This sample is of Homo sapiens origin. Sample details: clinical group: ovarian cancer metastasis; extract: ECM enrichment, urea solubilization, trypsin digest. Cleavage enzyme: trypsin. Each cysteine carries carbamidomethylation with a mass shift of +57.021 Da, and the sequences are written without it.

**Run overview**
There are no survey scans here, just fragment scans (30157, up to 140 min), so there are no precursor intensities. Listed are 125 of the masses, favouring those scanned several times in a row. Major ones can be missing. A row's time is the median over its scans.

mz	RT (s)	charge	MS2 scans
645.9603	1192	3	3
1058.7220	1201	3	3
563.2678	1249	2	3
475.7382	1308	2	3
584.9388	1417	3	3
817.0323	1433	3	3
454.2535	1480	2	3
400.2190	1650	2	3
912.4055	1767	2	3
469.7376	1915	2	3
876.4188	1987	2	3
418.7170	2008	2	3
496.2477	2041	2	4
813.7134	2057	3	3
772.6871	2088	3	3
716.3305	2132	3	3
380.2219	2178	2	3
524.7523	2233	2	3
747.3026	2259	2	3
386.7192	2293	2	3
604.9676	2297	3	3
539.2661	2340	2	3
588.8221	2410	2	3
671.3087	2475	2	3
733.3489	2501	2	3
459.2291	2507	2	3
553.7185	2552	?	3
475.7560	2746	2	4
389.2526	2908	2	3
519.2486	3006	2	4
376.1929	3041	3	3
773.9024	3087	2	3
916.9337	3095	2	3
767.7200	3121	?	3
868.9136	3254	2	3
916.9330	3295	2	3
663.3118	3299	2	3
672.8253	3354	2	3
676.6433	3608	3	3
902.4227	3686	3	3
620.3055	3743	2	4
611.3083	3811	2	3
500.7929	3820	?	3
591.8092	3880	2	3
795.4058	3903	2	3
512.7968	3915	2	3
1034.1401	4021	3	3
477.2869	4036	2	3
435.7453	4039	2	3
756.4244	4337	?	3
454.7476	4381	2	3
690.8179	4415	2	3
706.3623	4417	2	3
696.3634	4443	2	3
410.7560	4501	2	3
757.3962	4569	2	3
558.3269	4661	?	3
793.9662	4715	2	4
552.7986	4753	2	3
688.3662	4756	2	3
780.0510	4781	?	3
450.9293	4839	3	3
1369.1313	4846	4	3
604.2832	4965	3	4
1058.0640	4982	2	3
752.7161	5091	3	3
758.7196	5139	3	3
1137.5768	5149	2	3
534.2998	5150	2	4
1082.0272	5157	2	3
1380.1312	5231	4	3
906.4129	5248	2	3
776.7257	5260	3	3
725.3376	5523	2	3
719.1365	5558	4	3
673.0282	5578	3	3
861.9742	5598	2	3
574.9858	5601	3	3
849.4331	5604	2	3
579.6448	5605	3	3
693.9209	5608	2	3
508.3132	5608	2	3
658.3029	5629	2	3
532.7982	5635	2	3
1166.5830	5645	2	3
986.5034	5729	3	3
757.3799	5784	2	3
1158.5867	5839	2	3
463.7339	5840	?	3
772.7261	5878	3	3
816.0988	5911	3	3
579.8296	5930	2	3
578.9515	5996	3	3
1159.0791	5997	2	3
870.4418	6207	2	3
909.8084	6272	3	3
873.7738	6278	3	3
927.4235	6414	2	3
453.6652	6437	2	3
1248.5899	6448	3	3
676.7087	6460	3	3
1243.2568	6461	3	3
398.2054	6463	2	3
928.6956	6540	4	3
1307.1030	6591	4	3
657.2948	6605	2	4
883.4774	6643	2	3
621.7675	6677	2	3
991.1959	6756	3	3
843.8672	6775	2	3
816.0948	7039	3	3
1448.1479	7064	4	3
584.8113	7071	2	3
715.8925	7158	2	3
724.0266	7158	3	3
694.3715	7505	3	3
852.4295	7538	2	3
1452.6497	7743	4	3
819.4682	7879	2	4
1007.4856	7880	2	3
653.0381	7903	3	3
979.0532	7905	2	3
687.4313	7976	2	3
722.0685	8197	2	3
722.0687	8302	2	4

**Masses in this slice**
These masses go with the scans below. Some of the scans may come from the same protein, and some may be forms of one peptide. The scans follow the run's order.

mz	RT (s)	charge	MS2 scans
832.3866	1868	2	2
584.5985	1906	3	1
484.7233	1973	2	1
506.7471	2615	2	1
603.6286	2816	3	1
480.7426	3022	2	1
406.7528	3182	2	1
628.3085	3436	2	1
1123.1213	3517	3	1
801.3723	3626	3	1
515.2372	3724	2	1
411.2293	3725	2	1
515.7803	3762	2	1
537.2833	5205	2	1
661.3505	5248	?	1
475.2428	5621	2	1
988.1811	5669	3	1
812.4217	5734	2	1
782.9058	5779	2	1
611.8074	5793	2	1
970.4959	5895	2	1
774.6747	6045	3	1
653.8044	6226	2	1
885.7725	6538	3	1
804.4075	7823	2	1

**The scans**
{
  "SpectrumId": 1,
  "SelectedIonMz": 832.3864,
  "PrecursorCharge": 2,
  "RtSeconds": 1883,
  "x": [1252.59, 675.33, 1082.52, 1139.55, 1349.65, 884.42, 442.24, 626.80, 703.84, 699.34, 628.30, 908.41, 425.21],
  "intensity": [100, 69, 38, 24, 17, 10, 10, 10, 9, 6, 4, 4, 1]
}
ID: GAEGPP[Oxidation]GPTGQAGEP[Oxidation]GPR
Chance of being right: 0.70
From: Collagen alpha-3(V) chain (COL5A3, P25940), if the peptide is right
Peaks accounted for: 442.24 (y4); 628.30 (y6); 699.34 (y7); 884.42 (y9); 1082.52 (y11); 1139.55 (y12); 1252.59 (y13); 626.80 (y13 2+); 1349.65 (y14); 675.33 (y14 2+); 703.84 (y15 2+); 425.21 (y4-NH3)

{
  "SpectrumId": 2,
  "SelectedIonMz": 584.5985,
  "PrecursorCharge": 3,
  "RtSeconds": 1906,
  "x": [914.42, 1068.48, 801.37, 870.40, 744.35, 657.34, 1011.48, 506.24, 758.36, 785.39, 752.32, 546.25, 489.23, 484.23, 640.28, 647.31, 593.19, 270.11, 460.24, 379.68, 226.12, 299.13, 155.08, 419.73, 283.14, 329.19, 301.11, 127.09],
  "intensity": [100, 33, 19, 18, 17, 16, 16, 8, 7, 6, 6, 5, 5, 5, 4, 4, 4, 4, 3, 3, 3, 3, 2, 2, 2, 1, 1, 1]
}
ID: NGETGPQGPP[Oxidation]GPTGP[Oxidation]GGDK
Chance of being right: 0.75
From: Collagen alpha-1(III) chain (COL3A1, P02461), if the peptide is right
Peaks accounted for: 489.23 (y5); 546.25 (y6); 647.31 (y7); 744.35 (y8); 801.37 (y9); 914.42 (y10); 1011.48 (y11); 506.24 (y11 2+); 1068.48 (y12); 301.11 (b3); 127.09 (GP-CO internal); 155.08 (GP internal); 226.12 (PQ internal); 283.14 (GPQ internal)

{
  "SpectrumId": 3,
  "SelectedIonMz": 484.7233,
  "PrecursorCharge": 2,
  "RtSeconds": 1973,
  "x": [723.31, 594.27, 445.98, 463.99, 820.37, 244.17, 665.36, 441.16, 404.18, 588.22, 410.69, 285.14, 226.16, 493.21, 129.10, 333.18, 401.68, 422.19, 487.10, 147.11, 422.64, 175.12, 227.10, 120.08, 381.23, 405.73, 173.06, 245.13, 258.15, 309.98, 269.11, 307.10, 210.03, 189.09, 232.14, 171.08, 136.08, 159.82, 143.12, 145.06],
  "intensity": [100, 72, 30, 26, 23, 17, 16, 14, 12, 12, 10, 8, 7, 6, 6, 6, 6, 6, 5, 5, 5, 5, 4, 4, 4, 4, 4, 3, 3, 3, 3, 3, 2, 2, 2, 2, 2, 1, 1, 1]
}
ID: [Carbamyl]-EMHFHPK
Chance of being right: 0.90
From: Pyruvate carboxylase, mitochondrial (PC, P11498)
Peaks accounted for: 147.11 (y1); 244.17 (y2); 381.23 (y3); 665.36 (y5); 333.18 (y5 2+); 173.06 (b1); 441.16 (b3); 588.22 (b4); 129.10 (y1-H2O); 226.16 (y2-H2O); 145.06 (a1); 120.08 (imm(F))

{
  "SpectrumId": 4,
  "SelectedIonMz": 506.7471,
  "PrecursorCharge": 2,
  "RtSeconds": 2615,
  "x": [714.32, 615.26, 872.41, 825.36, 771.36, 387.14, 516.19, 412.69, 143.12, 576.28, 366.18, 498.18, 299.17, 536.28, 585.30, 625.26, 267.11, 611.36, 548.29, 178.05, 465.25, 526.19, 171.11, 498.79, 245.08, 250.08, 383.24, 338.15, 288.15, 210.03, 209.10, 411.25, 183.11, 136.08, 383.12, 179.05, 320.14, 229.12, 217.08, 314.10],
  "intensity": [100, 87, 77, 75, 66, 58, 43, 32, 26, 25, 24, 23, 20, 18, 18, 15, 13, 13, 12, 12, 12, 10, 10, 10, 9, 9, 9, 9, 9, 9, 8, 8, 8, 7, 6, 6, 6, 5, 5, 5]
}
ID: GLQVVEHAC
Chance of being right: 0.99
From: Methylmalonate-semialdehyde/malonate-semialdehyde dehydrogenase [acylating], mitochondrial (ALDH6A1, Q02252)
Peaks accounted for: 179.05 (y1); 250.08 (y2); 387.14 (y3); 516.19 (y4); 615.26 (y5); 714.32 (y6); 171.11 (b2); 299.17 (b3); 498.18 (y4-H2O); 825.36 (y7-NH3); 412.69 (y7-H2O 2+); 143.12 (a2); 209.10 (HA internal); 229.12 (VE internal); 267.11 (EH internal); 320.14 (EHA-H2O internal); 338.15 (EHA internal); 366.18 (VEH internal)

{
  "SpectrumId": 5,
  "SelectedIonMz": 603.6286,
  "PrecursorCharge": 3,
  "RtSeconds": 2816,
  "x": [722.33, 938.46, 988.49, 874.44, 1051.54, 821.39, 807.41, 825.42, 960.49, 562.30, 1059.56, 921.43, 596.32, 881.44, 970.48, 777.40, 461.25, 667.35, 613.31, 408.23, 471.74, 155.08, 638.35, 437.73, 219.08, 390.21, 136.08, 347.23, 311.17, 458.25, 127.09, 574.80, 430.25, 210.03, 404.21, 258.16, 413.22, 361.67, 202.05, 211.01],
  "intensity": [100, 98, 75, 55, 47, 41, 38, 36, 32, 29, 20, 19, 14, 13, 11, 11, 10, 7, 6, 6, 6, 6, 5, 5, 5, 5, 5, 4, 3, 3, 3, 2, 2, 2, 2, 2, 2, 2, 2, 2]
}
ID: VRPQDAGTYVCTATNR
Chance of being right: 0.99
From: Basement membrane-specific heparan sulfate proteoglycan core protein (HSPG2, P98160)
Peaks accounted for: 390.21 (y3); 461.25 (y4); 562.30 (y5); 722.33 (y6); 361.67 (y6 2+); 821.39 (y7); 596.32 (b5); 667.35 (b6); 825.42 (b8); 413.22 (b8 2+); 988.49 (b9); 807.41 (b8-H2O); 404.21 (b8-H2O 2+); 970.48 (b9-H2O); 960.49 (a9); 136.08 (imm(Y))

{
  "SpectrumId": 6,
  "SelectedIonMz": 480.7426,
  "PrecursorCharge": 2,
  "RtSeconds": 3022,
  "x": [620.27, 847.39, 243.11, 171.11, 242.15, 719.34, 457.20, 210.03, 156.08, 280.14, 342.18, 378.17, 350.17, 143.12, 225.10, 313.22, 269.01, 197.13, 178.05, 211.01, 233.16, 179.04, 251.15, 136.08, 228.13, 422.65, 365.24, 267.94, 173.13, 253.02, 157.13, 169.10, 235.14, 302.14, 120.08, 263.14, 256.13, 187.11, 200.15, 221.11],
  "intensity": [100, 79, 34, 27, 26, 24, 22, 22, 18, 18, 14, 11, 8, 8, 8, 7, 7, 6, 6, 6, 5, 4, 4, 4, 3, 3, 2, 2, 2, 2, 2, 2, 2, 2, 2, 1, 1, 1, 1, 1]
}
ID: LGAVYDVSH
Chance of being right: 0.99
From: Leucine-rich PPR motif-containing protein, mitochondrial (LRPPRC, P42704)
Peaks accounted for: 156.08 (y1); 243.11 (y2); 342.18 (y3); 457.20 (y4); 620.27 (y5); 719.34 (y6); 847.39 (y8); 171.11 (b2); 242.15 (b3); 225.10 (y2-H2O); 143.12 (a2); 169.10 (VS-H2O internal); 187.11 (VS internal); 228.13 (GAV internal); 235.14 (VY-CO internal); 263.14 (VY internal); 302.14 (DVS internal); 378.17 (VYD internal); 136.08 (imm(Y))

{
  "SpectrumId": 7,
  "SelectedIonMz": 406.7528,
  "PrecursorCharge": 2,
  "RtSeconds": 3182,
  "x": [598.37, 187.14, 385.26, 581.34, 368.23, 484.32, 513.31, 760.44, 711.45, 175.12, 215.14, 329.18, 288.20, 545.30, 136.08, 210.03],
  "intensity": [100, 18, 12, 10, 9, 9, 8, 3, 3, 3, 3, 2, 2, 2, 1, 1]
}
ID: TINVPLR
Chance of being right: 0.99
From: Complement C1q subcomponent subunit B (C1QB, P02746)
Peaks accounted for: 175.12 (y1); 288.20 (y2); 385.26 (y3); 484.32 (y4); 598.37 (y5); 711.45 (y6); 215.14 (b2); 329.18 (b3); 368.23 (y3-NH3); 581.34 (y5-NH3); 187.14 (a2)

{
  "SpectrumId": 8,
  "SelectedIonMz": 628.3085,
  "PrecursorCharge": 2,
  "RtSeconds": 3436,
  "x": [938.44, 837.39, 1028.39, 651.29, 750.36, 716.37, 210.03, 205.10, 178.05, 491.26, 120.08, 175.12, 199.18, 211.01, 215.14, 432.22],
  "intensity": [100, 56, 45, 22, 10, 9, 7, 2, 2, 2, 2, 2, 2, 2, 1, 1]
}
ID: FGITSVCQSTR
Chance of being right: 0.99
From: Basement membrane-specific heparan sulfate proteoglycan core protein (HSPG2, P98160)
Peaks accounted for: 175.12 (y1); 491.26 (y4); 651.29 (y5); 750.36 (y6); 837.39 (y7); 938.44 (y8); 205.10 (b2); 215.14 (IT internal); 120.08 (imm(F))

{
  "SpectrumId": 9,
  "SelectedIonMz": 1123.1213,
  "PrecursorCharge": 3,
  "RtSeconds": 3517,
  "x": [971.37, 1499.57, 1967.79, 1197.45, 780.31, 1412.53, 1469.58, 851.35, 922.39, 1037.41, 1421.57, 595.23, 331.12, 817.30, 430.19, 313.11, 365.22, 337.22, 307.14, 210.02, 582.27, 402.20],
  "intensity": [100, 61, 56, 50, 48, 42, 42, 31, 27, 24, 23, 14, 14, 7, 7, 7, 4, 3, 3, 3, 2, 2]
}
ID: DSQVPGPIGCNCDPQGSVSSQCDAAGQCQCK
Chance of being right: 0.90
From: Basement membrane-specific heparan sulfate proteoglycan core protein (HSPG2, P98160)
Peaks accounted for: 307.14 (y2); 595.23 (y4); 780.31 (y6); 851.35 (y7); 922.39 (y8); 1037.41 (y9); 1197.45 (y10); 1412.53 (y12); 1499.57 (y13); 1967.79 (y18); 1469.58 (y27 2+); 331.12 (b3); 430.19 (b4); 313.11 (b3-H2O); 402.20 (a4); 365.22 (PGPI internal); 582.27 (PGPIGC internal)

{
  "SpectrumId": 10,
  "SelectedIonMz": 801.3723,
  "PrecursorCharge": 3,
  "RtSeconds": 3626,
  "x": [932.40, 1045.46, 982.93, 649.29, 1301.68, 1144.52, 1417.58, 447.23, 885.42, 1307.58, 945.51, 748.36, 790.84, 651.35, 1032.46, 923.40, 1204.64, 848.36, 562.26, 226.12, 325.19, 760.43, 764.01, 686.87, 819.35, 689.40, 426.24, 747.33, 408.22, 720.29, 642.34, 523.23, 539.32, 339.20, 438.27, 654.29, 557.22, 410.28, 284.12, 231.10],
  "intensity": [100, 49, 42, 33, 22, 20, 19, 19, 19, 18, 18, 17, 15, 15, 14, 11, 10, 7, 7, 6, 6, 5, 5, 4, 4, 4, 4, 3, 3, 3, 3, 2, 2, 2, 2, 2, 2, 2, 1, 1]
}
ID: IPQVTPADSGEYVCHVSN[Deamidated]GAGSR
Chance of being right: 0.99
From: Basement membrane-specific heparan sulfate proteoglycan core protein (HSPG2, P98160)
Peaks accounted for: 447.23 (y5); 562.26 (y6); 649.29 (y7); 748.36 (y8); 885.42 (y9); 1045.46 (y10); 523.23 (y10 2+); 1144.52 (y11); 1307.58 (y12); 654.29 (y12 2+); 747.33 (y14 2+); 790.84 (y15 2+); 848.36 (y16 2+); 932.40 (y18 2+); 982.93 (y19 2+); 1032.46 (y20 2+); 339.20 (b3); 438.27 (b4); 539.32 (b5); 923.40 (y18-H2O 2+); 689.40 (b7-H2O); 410.28 (a4); 226.12 (PQ internal); 284.12 (PAD internal); 325.19 (PQV internal); 426.24 (PQVT internal); 557.22 (PADSGE internal)

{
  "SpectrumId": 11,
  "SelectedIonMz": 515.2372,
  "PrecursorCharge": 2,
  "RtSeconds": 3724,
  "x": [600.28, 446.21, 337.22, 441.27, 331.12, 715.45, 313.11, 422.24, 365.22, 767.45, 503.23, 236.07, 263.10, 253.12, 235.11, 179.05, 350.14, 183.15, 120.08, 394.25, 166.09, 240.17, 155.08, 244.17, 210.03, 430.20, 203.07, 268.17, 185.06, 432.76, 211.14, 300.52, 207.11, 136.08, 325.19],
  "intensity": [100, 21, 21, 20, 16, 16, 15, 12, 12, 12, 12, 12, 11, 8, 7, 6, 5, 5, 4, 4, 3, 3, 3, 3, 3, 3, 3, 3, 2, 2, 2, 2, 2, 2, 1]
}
ID: DSQVPGPIGC
Chance of being right: 0.99
From: Basement membrane-specific heparan sulfate proteoglycan core protein (HSPG2, P98160)
Peaks accounted for: 179.05 (y1); 236.07 (y2); 446.21 (y4); 503.23 (y5); 600.28 (y6); 203.07 (b2); 331.12 (b3); 430.20 (b4); 185.06 (b2-H2O); 313.11 (b3-H2O); 155.08 (PG internal); 183.15 (PI-CO internal); 211.14 (PI internal); 268.17 (GPI internal); 325.19 (QVP internal); 365.22 (PGPI internal); 422.24 (PGPIG internal)

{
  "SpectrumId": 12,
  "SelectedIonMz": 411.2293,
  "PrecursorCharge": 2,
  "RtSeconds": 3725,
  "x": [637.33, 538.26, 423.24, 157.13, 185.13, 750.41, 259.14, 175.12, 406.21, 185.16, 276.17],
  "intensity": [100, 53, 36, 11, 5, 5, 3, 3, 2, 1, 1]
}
ID: ALVN[Deamidated]FTR
Chance of being right: 0.99
From: Basement membrane-specific heparan sulfate proteoglycan core protein (HSPG2, P98160)
Peaks accounted for: 175.12 (y1); 276.17 (y2); 423.24 (y3); 538.26 (y4); 637.33 (y5); 750.41 (y6); 185.13 (b2); 259.14 (y2-NH3); 406.21 (y3-NH3); 157.13 (a2)

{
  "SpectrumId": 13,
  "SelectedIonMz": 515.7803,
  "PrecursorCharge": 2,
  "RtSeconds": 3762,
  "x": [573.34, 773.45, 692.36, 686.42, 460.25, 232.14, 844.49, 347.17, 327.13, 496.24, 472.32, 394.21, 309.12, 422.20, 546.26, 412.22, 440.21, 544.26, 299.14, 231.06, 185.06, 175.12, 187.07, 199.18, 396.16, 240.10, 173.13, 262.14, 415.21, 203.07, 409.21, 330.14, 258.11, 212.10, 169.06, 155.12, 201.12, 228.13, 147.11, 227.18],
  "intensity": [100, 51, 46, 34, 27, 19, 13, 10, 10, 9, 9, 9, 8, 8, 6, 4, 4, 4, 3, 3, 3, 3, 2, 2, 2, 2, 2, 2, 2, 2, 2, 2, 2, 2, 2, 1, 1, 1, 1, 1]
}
ID: EGASILLDGR
Chance of being right: 0.99
From: Methylmalonate-semialdehyde/malonate-semialdehyde dehydrogenase [acylating], mitochondrial (ALDH6A1, Q02252)
Peaks accounted for: 175.12 (y1); 232.14 (y2); 347.17 (y3); 460.25 (y4); 573.34 (y5); 686.42 (y6); 773.45 (y7); 844.49 (y8); 187.07 (b2); 258.11 (b3); 330.14 (y3-NH3); 169.06 (b2-H2O); 240.10 (b3-H2O); 327.13 (b4-H2O); 440.21 (b5-H2O); 173.13 (SI-CO internal); 199.18 (IL-CO internal); 201.12 (SI internal); 227.18 (IL internal)

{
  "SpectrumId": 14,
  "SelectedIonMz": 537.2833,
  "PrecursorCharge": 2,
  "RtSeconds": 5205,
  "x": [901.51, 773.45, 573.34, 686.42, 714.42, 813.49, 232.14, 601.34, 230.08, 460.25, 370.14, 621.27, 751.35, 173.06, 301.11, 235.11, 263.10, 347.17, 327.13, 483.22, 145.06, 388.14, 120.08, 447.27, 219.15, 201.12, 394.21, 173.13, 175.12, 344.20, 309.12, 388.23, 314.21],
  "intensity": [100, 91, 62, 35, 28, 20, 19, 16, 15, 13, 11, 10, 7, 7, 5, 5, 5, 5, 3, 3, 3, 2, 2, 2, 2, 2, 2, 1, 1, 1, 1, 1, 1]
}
Against scan 13, the neutral mass is about 43.01 Da heavier. The peaks in common include scan 13's y1, y2, y3, y4, y5, y6 and y7. Shifted by that mass: that scan's b2 to 230.08, b3 to 301.11.
ID: [Carbamyl]-EGASILLDGR
Chance of being right: 0.90
From: Methylmalonate-semialdehyde/malonate-semialdehyde dehydrogenase [acylating], mitochondrial (ALDH6A1, Q02252)
Peaks accounted for: 175.12 (y1); 232.14 (y2); 347.17 (y3); 460.25 (y4); 573.34 (y5); 686.42 (y6); 773.45 (y7); 901.51 (y9); 173.06 (b1); 230.08 (b2); 301.11 (b3); 388.14 (b4); 370.14 (b4-H2O); 483.22 (b5-H2O); 145.06 (a1); 173.13 (SI-CO internal); 201.12 (SI internal); 314.21 (SIL internal)

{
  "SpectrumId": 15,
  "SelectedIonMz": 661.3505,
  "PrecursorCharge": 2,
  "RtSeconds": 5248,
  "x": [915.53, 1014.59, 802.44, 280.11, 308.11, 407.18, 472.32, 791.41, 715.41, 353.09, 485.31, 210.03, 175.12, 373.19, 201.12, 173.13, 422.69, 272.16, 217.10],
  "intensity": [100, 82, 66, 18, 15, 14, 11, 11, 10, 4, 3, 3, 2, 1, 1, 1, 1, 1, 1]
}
ID: CFVLSQDLAIR
Chance of being right: 0.99
From: Integrin alpha-7 (ITGA7, Q13683)
Peaks accounted for: 175.12 (y1); 472.32 (y4); 715.41 (y6); 802.44 (y7); 915.53 (y8); 1014.59 (y9); 308.11 (b2); 407.18 (b3); 280.11 (a2); 173.13 (LS-CO internal); 201.12 (LS internal)

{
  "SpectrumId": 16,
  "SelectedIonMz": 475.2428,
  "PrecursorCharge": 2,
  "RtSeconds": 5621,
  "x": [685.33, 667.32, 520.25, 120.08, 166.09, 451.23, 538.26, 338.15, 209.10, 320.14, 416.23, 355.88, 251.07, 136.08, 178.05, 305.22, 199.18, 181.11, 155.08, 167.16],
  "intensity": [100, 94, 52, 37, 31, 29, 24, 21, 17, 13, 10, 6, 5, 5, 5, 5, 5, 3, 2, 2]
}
ID: HAELSFVF
Chance of being right: 0.99
From: Collagen alpha-2(VI) chain (COL6A2, P12110)
Peaks accounted for: 166.09 (y1); 209.10 (b2); 338.15 (b3); 451.23 (b4); 538.26 (b5); 685.33 (b6); 320.14 (b3-H2O); 520.25 (b5-H2O); 667.32 (b6-H2O); 181.11 (a2); 120.08 (imm(F))

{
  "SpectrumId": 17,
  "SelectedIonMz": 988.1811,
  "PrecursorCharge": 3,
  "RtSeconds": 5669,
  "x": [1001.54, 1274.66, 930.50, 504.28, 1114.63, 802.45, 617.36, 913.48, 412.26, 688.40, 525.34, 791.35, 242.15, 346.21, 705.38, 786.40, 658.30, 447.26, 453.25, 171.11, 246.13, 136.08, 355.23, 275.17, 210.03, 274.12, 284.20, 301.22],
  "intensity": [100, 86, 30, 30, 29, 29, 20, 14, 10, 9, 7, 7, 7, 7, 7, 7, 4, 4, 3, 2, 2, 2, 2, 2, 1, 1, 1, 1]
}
ID: AVLQISSAKPSDAGTYVCLAQNALGTAQK
Chance of being right: 0.99
From: Basement membrane-specific heparan sulfate proteoglycan core protein (HSPG2, P98160)
Peaks accounted for: 275.17 (y2); 346.21 (y3); 447.26 (y4); 504.28 (y5); 617.36 (y6); 688.40 (y7); 802.45 (y8); 930.50 (y9); 1001.54 (y10); 1114.63 (y11); 1274.66 (y12); 171.11 (b2); 284.20 (b3); 412.26 (b4); 525.34 (b5); 913.48 (y9-NH3); 786.40 (b16-H2O 2+); 242.15 (LQ internal); 246.13 (CL-CO internal); 274.12 (CL internal); 355.23 (LQI internal); 136.08 (imm(Y))

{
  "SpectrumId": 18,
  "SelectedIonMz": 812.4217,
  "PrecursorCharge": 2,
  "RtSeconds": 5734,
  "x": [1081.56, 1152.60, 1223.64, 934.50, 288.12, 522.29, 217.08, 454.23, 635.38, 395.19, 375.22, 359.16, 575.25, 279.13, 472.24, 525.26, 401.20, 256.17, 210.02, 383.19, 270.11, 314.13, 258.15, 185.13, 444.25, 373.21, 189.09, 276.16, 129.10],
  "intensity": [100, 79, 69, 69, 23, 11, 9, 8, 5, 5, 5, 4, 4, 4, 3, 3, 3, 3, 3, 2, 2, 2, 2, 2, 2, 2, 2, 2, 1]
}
ID: SEALAAFGNGALFVEK
Chance of being right: 0.99
From: Pyruvate carboxylase, mitochondrial (PC, P11498)
Peaks accounted for: 276.16 (y2); 375.22 (y3); 522.29 (y4); 635.38 (y5); 934.50 (y9); 1081.56 (y10); 1152.60 (y11); 1223.64 (y12); 217.08 (b2); 288.12 (b3); 401.20 (b4); 472.24 (b5); 129.10 (y1-H2O); 258.15 (y2-H2O); 270.11 (b3-H2O); 383.19 (b4-H2O); 454.23 (b5-H2O); 525.26 (b6-H2O); 189.09 (a2); 373.21 (a4); 185.13 (AL internal); 256.17 (ALA internal)

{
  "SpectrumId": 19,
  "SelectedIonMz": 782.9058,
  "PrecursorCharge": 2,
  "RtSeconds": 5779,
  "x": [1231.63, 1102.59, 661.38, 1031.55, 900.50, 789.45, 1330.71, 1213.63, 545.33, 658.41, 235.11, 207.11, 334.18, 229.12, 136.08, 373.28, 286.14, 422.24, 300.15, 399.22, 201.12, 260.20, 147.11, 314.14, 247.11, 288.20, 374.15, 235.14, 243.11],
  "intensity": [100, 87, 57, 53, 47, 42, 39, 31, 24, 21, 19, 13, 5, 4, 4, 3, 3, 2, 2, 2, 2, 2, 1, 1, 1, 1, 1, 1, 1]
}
ID: AYVEANQMLGDLIK
Chance of being right: 0.99
From: Pyruvate carboxylase, mitochondrial (PC, P11498)
Peaks accounted for: 147.11 (y1); 260.20 (y2); 373.28 (y3); 545.33 (y5); 658.41 (y6); 789.45 (y7); 1031.55 (y9); 1102.59 (y10); 1231.63 (y11); 1330.71 (y12); 235.11 (b2); 334.18 (b3); 1213.63 (y11-H2O); 207.11 (a2); 201.12 (VE-CO internal); 229.12 (VE internal); 243.11 (NQ internal); 286.14 (LGD internal); 300.15 (VEA internal); 314.14 (ANQ internal); 374.15 (NQM internal); 399.22 (LGDL internal); 136.08 (imm(Y))

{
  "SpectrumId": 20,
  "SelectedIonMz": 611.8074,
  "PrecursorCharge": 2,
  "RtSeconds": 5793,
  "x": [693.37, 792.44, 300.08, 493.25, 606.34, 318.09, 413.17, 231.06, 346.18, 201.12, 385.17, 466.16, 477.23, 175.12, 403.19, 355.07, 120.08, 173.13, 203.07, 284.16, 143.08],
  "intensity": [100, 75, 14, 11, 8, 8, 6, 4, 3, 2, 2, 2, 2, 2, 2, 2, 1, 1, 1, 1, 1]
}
ID: DDSLVSIFGNR
Chance of being right: 0.99
From: Peroxiredoxin-5, mitochondrial (PRDX5, P30044)
Peaks accounted for: 175.12 (y1); 346.18 (y3); 493.25 (y4); 606.34 (y5); 693.37 (y6); 792.44 (y7); 231.06 (b2); 318.09 (b3); 300.08 (b3-H2O); 413.17 (b4-H2O); 203.07 (a2); 173.13 (SL-CO internal); 201.12 (SL internal); 120.08 (imm(F))

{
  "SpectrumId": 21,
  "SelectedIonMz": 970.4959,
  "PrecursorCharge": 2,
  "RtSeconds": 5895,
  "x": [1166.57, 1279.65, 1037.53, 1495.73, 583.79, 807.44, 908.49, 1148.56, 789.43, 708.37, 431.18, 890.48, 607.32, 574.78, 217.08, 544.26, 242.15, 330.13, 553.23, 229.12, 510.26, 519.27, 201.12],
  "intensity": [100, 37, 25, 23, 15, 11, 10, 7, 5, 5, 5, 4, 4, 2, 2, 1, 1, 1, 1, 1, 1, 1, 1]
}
ID: LQVEHTVTEEITDVDLV
Chance of being right: 0.99
From: Pyruvate carboxylase, mitochondrial (PC, P11498)
Peaks accounted for: 242.15 (b2); 607.32 (b5); 708.37 (b6); 807.44 (b7); 908.49 (b8); 1037.53 (b9); 519.27 (b9 2+); 1166.57 (b10); 583.79 (b10 2+); 1279.65 (b11); 1495.73 (b13); 789.43 (b7-H2O); 890.48 (b8-H2O); 510.26 (b9-H2O 2+); 1148.56 (b10-H2O); 574.78 (b10-H2O 2+); 201.12 (TV internal); 217.08 (TD internal); 229.12 (VE internal); 330.13 (DVD internal); 431.18 (TDVD internal)

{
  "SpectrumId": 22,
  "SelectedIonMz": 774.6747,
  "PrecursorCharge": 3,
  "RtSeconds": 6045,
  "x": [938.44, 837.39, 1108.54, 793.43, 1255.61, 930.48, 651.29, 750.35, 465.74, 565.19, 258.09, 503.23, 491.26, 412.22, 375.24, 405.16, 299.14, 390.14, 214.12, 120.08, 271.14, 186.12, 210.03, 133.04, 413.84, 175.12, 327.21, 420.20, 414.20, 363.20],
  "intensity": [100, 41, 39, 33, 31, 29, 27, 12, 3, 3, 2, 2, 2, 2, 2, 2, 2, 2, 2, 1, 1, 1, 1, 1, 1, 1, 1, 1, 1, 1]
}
Relative to scan 8, the neutral mass is about 1066.40 Da heavier. Recurring here: scan 8's y1, y4, y5, y6, y7 and y8.
ID: SAACLPCFCFGITSVCQSTR
Chance of being right: 0.99
From: Basement membrane-specific heparan sulfate proteoglycan core protein (HSPG2, P98160)
Peaks accounted for: 175.12 (y1); 363.20 (y3); 491.26 (y4); 651.29 (y5); 750.35 (y6); 837.39 (y7); 938.44 (y8); 1108.54 (y10); 1255.61 (y11); 390.14 (b4); 503.23 (b5); 258.09 (PC internal); 405.16 (PCF internal); 565.19 (PCFC internal); 120.08 (imm(F)); 133.04 (imm(C(cam)))

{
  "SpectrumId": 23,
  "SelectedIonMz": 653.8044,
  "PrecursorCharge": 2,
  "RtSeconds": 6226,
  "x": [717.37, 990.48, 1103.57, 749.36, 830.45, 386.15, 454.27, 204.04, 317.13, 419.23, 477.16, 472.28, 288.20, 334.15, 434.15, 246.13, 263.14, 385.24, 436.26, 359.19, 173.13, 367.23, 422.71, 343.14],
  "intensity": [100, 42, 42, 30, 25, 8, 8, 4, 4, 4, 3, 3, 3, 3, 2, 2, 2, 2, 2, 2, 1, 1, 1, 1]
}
ID: [Carbamyl]-CLCLPGFSGPR
Chance of being right: 0.40
From: Basement membrane-specific heparan sulfate proteoglycan core protein (HSPG2, P98160), if the peptide is right
Peaks accounted for: 717.37 (y7); 359.19 (y7 2+); 830.45 (y8); 990.48 (y9); 1103.57 (y10); 204.04 (b1); 317.13 (b2); 477.16 (b3)

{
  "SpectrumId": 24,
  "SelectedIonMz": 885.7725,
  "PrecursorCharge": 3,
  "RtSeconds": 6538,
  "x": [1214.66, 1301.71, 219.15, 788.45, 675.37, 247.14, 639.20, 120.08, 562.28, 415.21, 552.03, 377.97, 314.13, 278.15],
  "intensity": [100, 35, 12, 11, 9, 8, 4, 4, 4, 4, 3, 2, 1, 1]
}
ID: FVLDTSESVTM[Oxidation]QSPTDILLFHMK
Chance of being right: 0.90
From: Collagen alpha-2(VI) chain (COL6A2, P12110)
Peaks accounted for: 278.15 (y2); 415.21 (y3); 562.28 (y4); 675.37 (y5); 788.45 (y6); 1214.66 (y10); 1301.71 (y11); 247.14 (b2); 219.15 (a2); 314.13 (PTD internal); 120.08 (imm(F))

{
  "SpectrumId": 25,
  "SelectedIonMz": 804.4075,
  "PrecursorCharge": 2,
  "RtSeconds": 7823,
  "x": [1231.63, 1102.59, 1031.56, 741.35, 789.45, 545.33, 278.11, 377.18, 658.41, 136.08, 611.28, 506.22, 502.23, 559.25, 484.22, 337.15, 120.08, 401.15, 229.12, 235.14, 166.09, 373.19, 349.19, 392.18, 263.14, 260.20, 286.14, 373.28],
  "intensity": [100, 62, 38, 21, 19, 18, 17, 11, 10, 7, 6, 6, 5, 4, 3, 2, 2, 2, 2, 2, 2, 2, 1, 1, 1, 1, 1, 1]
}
Relative to scan 19, the neutral mass is about 43.00 Da heavier. The peaks in common include scan 19's y2, y3, y5, y6, y7, y9, y10 and y11. Moved by the same mass: that scan's b2 to 278.11, b3 to 377.18.
ID: [Carbamyl]-AYVEANQMLGDLIK
Chance of being right: 0.80
From: Pyruvate carboxylase, mitochondrial (PC, P11498), if the peptide is right
Peaks accounted for: 260.20 (y2); 373.28 (y3); 545.33 (y5); 658.41 (y6); 789.45 (y7); 1031.56 (y9); 1102.59 (y10); 1231.63 (y11); 278.11 (b2); 377.18 (b3); 506.22 (b4); 559.25 (b5-H2O); 349.19 (a3); 229.12 (VE internal); 235.14 (YV-CO internal); 263.14 (YV internal); 286.14 (LGD internal); 373.19 (QML internal); 392.18 (YVE internal); 136.08 (imm(Y))

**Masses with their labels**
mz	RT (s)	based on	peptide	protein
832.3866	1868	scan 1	GAEGPP[Oxidation]GPTGQAGEP[Oxidation]GPR (uncertain)	COL5A3, if the peptide is right
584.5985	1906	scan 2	NGETGPQGPP[Oxidation]GPTGP[Oxidation]GGDK (uncertain)	COL3A1, if the peptide is right
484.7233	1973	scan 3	[Carbamyl]-EMHFHPK	PC
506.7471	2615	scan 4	GLQVVEHAC	ALDH6A1
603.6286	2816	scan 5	VRPQDAGTYVCTATNR	HSPG2
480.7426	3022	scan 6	LGAVYDVSH	LRPPRC
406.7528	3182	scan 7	TINVPLR	C1QB
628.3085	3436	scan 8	FGITSVCQSTR	HSPG2
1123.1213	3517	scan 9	DSQVPGPIGCNCDPQGSVSSQCDAAGQCQCK	HSPG2
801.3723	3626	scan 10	IPQVTPADSGEYVCHVSN[Deamidated]GAGSR	HSPG2
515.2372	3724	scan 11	DSQVPGPIGC	HSPG2
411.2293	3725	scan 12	ALVN[Deamidated]FTR	HSPG2
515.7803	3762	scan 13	EGASILLDGR	ALDH6A1
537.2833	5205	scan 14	[Carbamyl]-EGASILLDGR	ALDH6A1
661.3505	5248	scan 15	CFVLSQDLAIR	ITGA7
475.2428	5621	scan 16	HAELSFVF	COL6A2
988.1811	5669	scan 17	AVLQISSAKPSDAGTYVCLAQNALGTAQK	HSPG2
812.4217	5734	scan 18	SEALAAFGNGALFVEK	PC
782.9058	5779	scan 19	AYVEANQMLGDLIK	PC
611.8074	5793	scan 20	DDSLVSIFGNR	PRDX5
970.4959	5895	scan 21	LQVEHTVTEEITDVDLV	PC
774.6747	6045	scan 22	SAACLPCFCFGITSVCQSTR	HSPG2
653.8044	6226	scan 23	[Carbamyl]-CLCLPGFSGPR (only a guess)	HSPG2, if the peptide is right
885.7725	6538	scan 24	FVLDTSESVTM[Oxidation]QSPTDILLFHMK	COL6A2
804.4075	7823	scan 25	[Carbamyl]-AYVEANQMLGDLIK (uncertain)	PC, if the peptide is right

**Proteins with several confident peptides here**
- Scans 3, 18, 19 and 21: 4 peptides of Pyruvate carboxylase, mitochondrial (PC, P11498). These scans cover residues 222-237, 329-345, 893-906 and 1097-1103 of its 1178 residues. Scan 25 may belong here too.
- Scans 4, 13 and 14: 2 peptides of Methylmalonate-semialdehyde/malonate-semialdehyde dehydrogenase [acylating], mitochondrial (ALDH6A1, Q02252). These scans cover residues 141-149 and 377-386 of its 535 residues.
- Scans 5, 8, 9, 10, 11, 12, 17 and 22: 8 peptides of Basement membrane-specific heparan sulfate proteoglycan core protein (HSPG2, P98160). These scans cover residues 86-92, 515-534, 1266-1296, 2587-2609, 3168-3196 and 3631-3646 of its 4391 residues. Scan 23 may belong here too.
- Scans 16 and 24: 2 peptides of Collagen alpha-2(VI) chain (COL6A2, P12110). These scans cover residues 49-71 and 939-946 of its 1019 residues.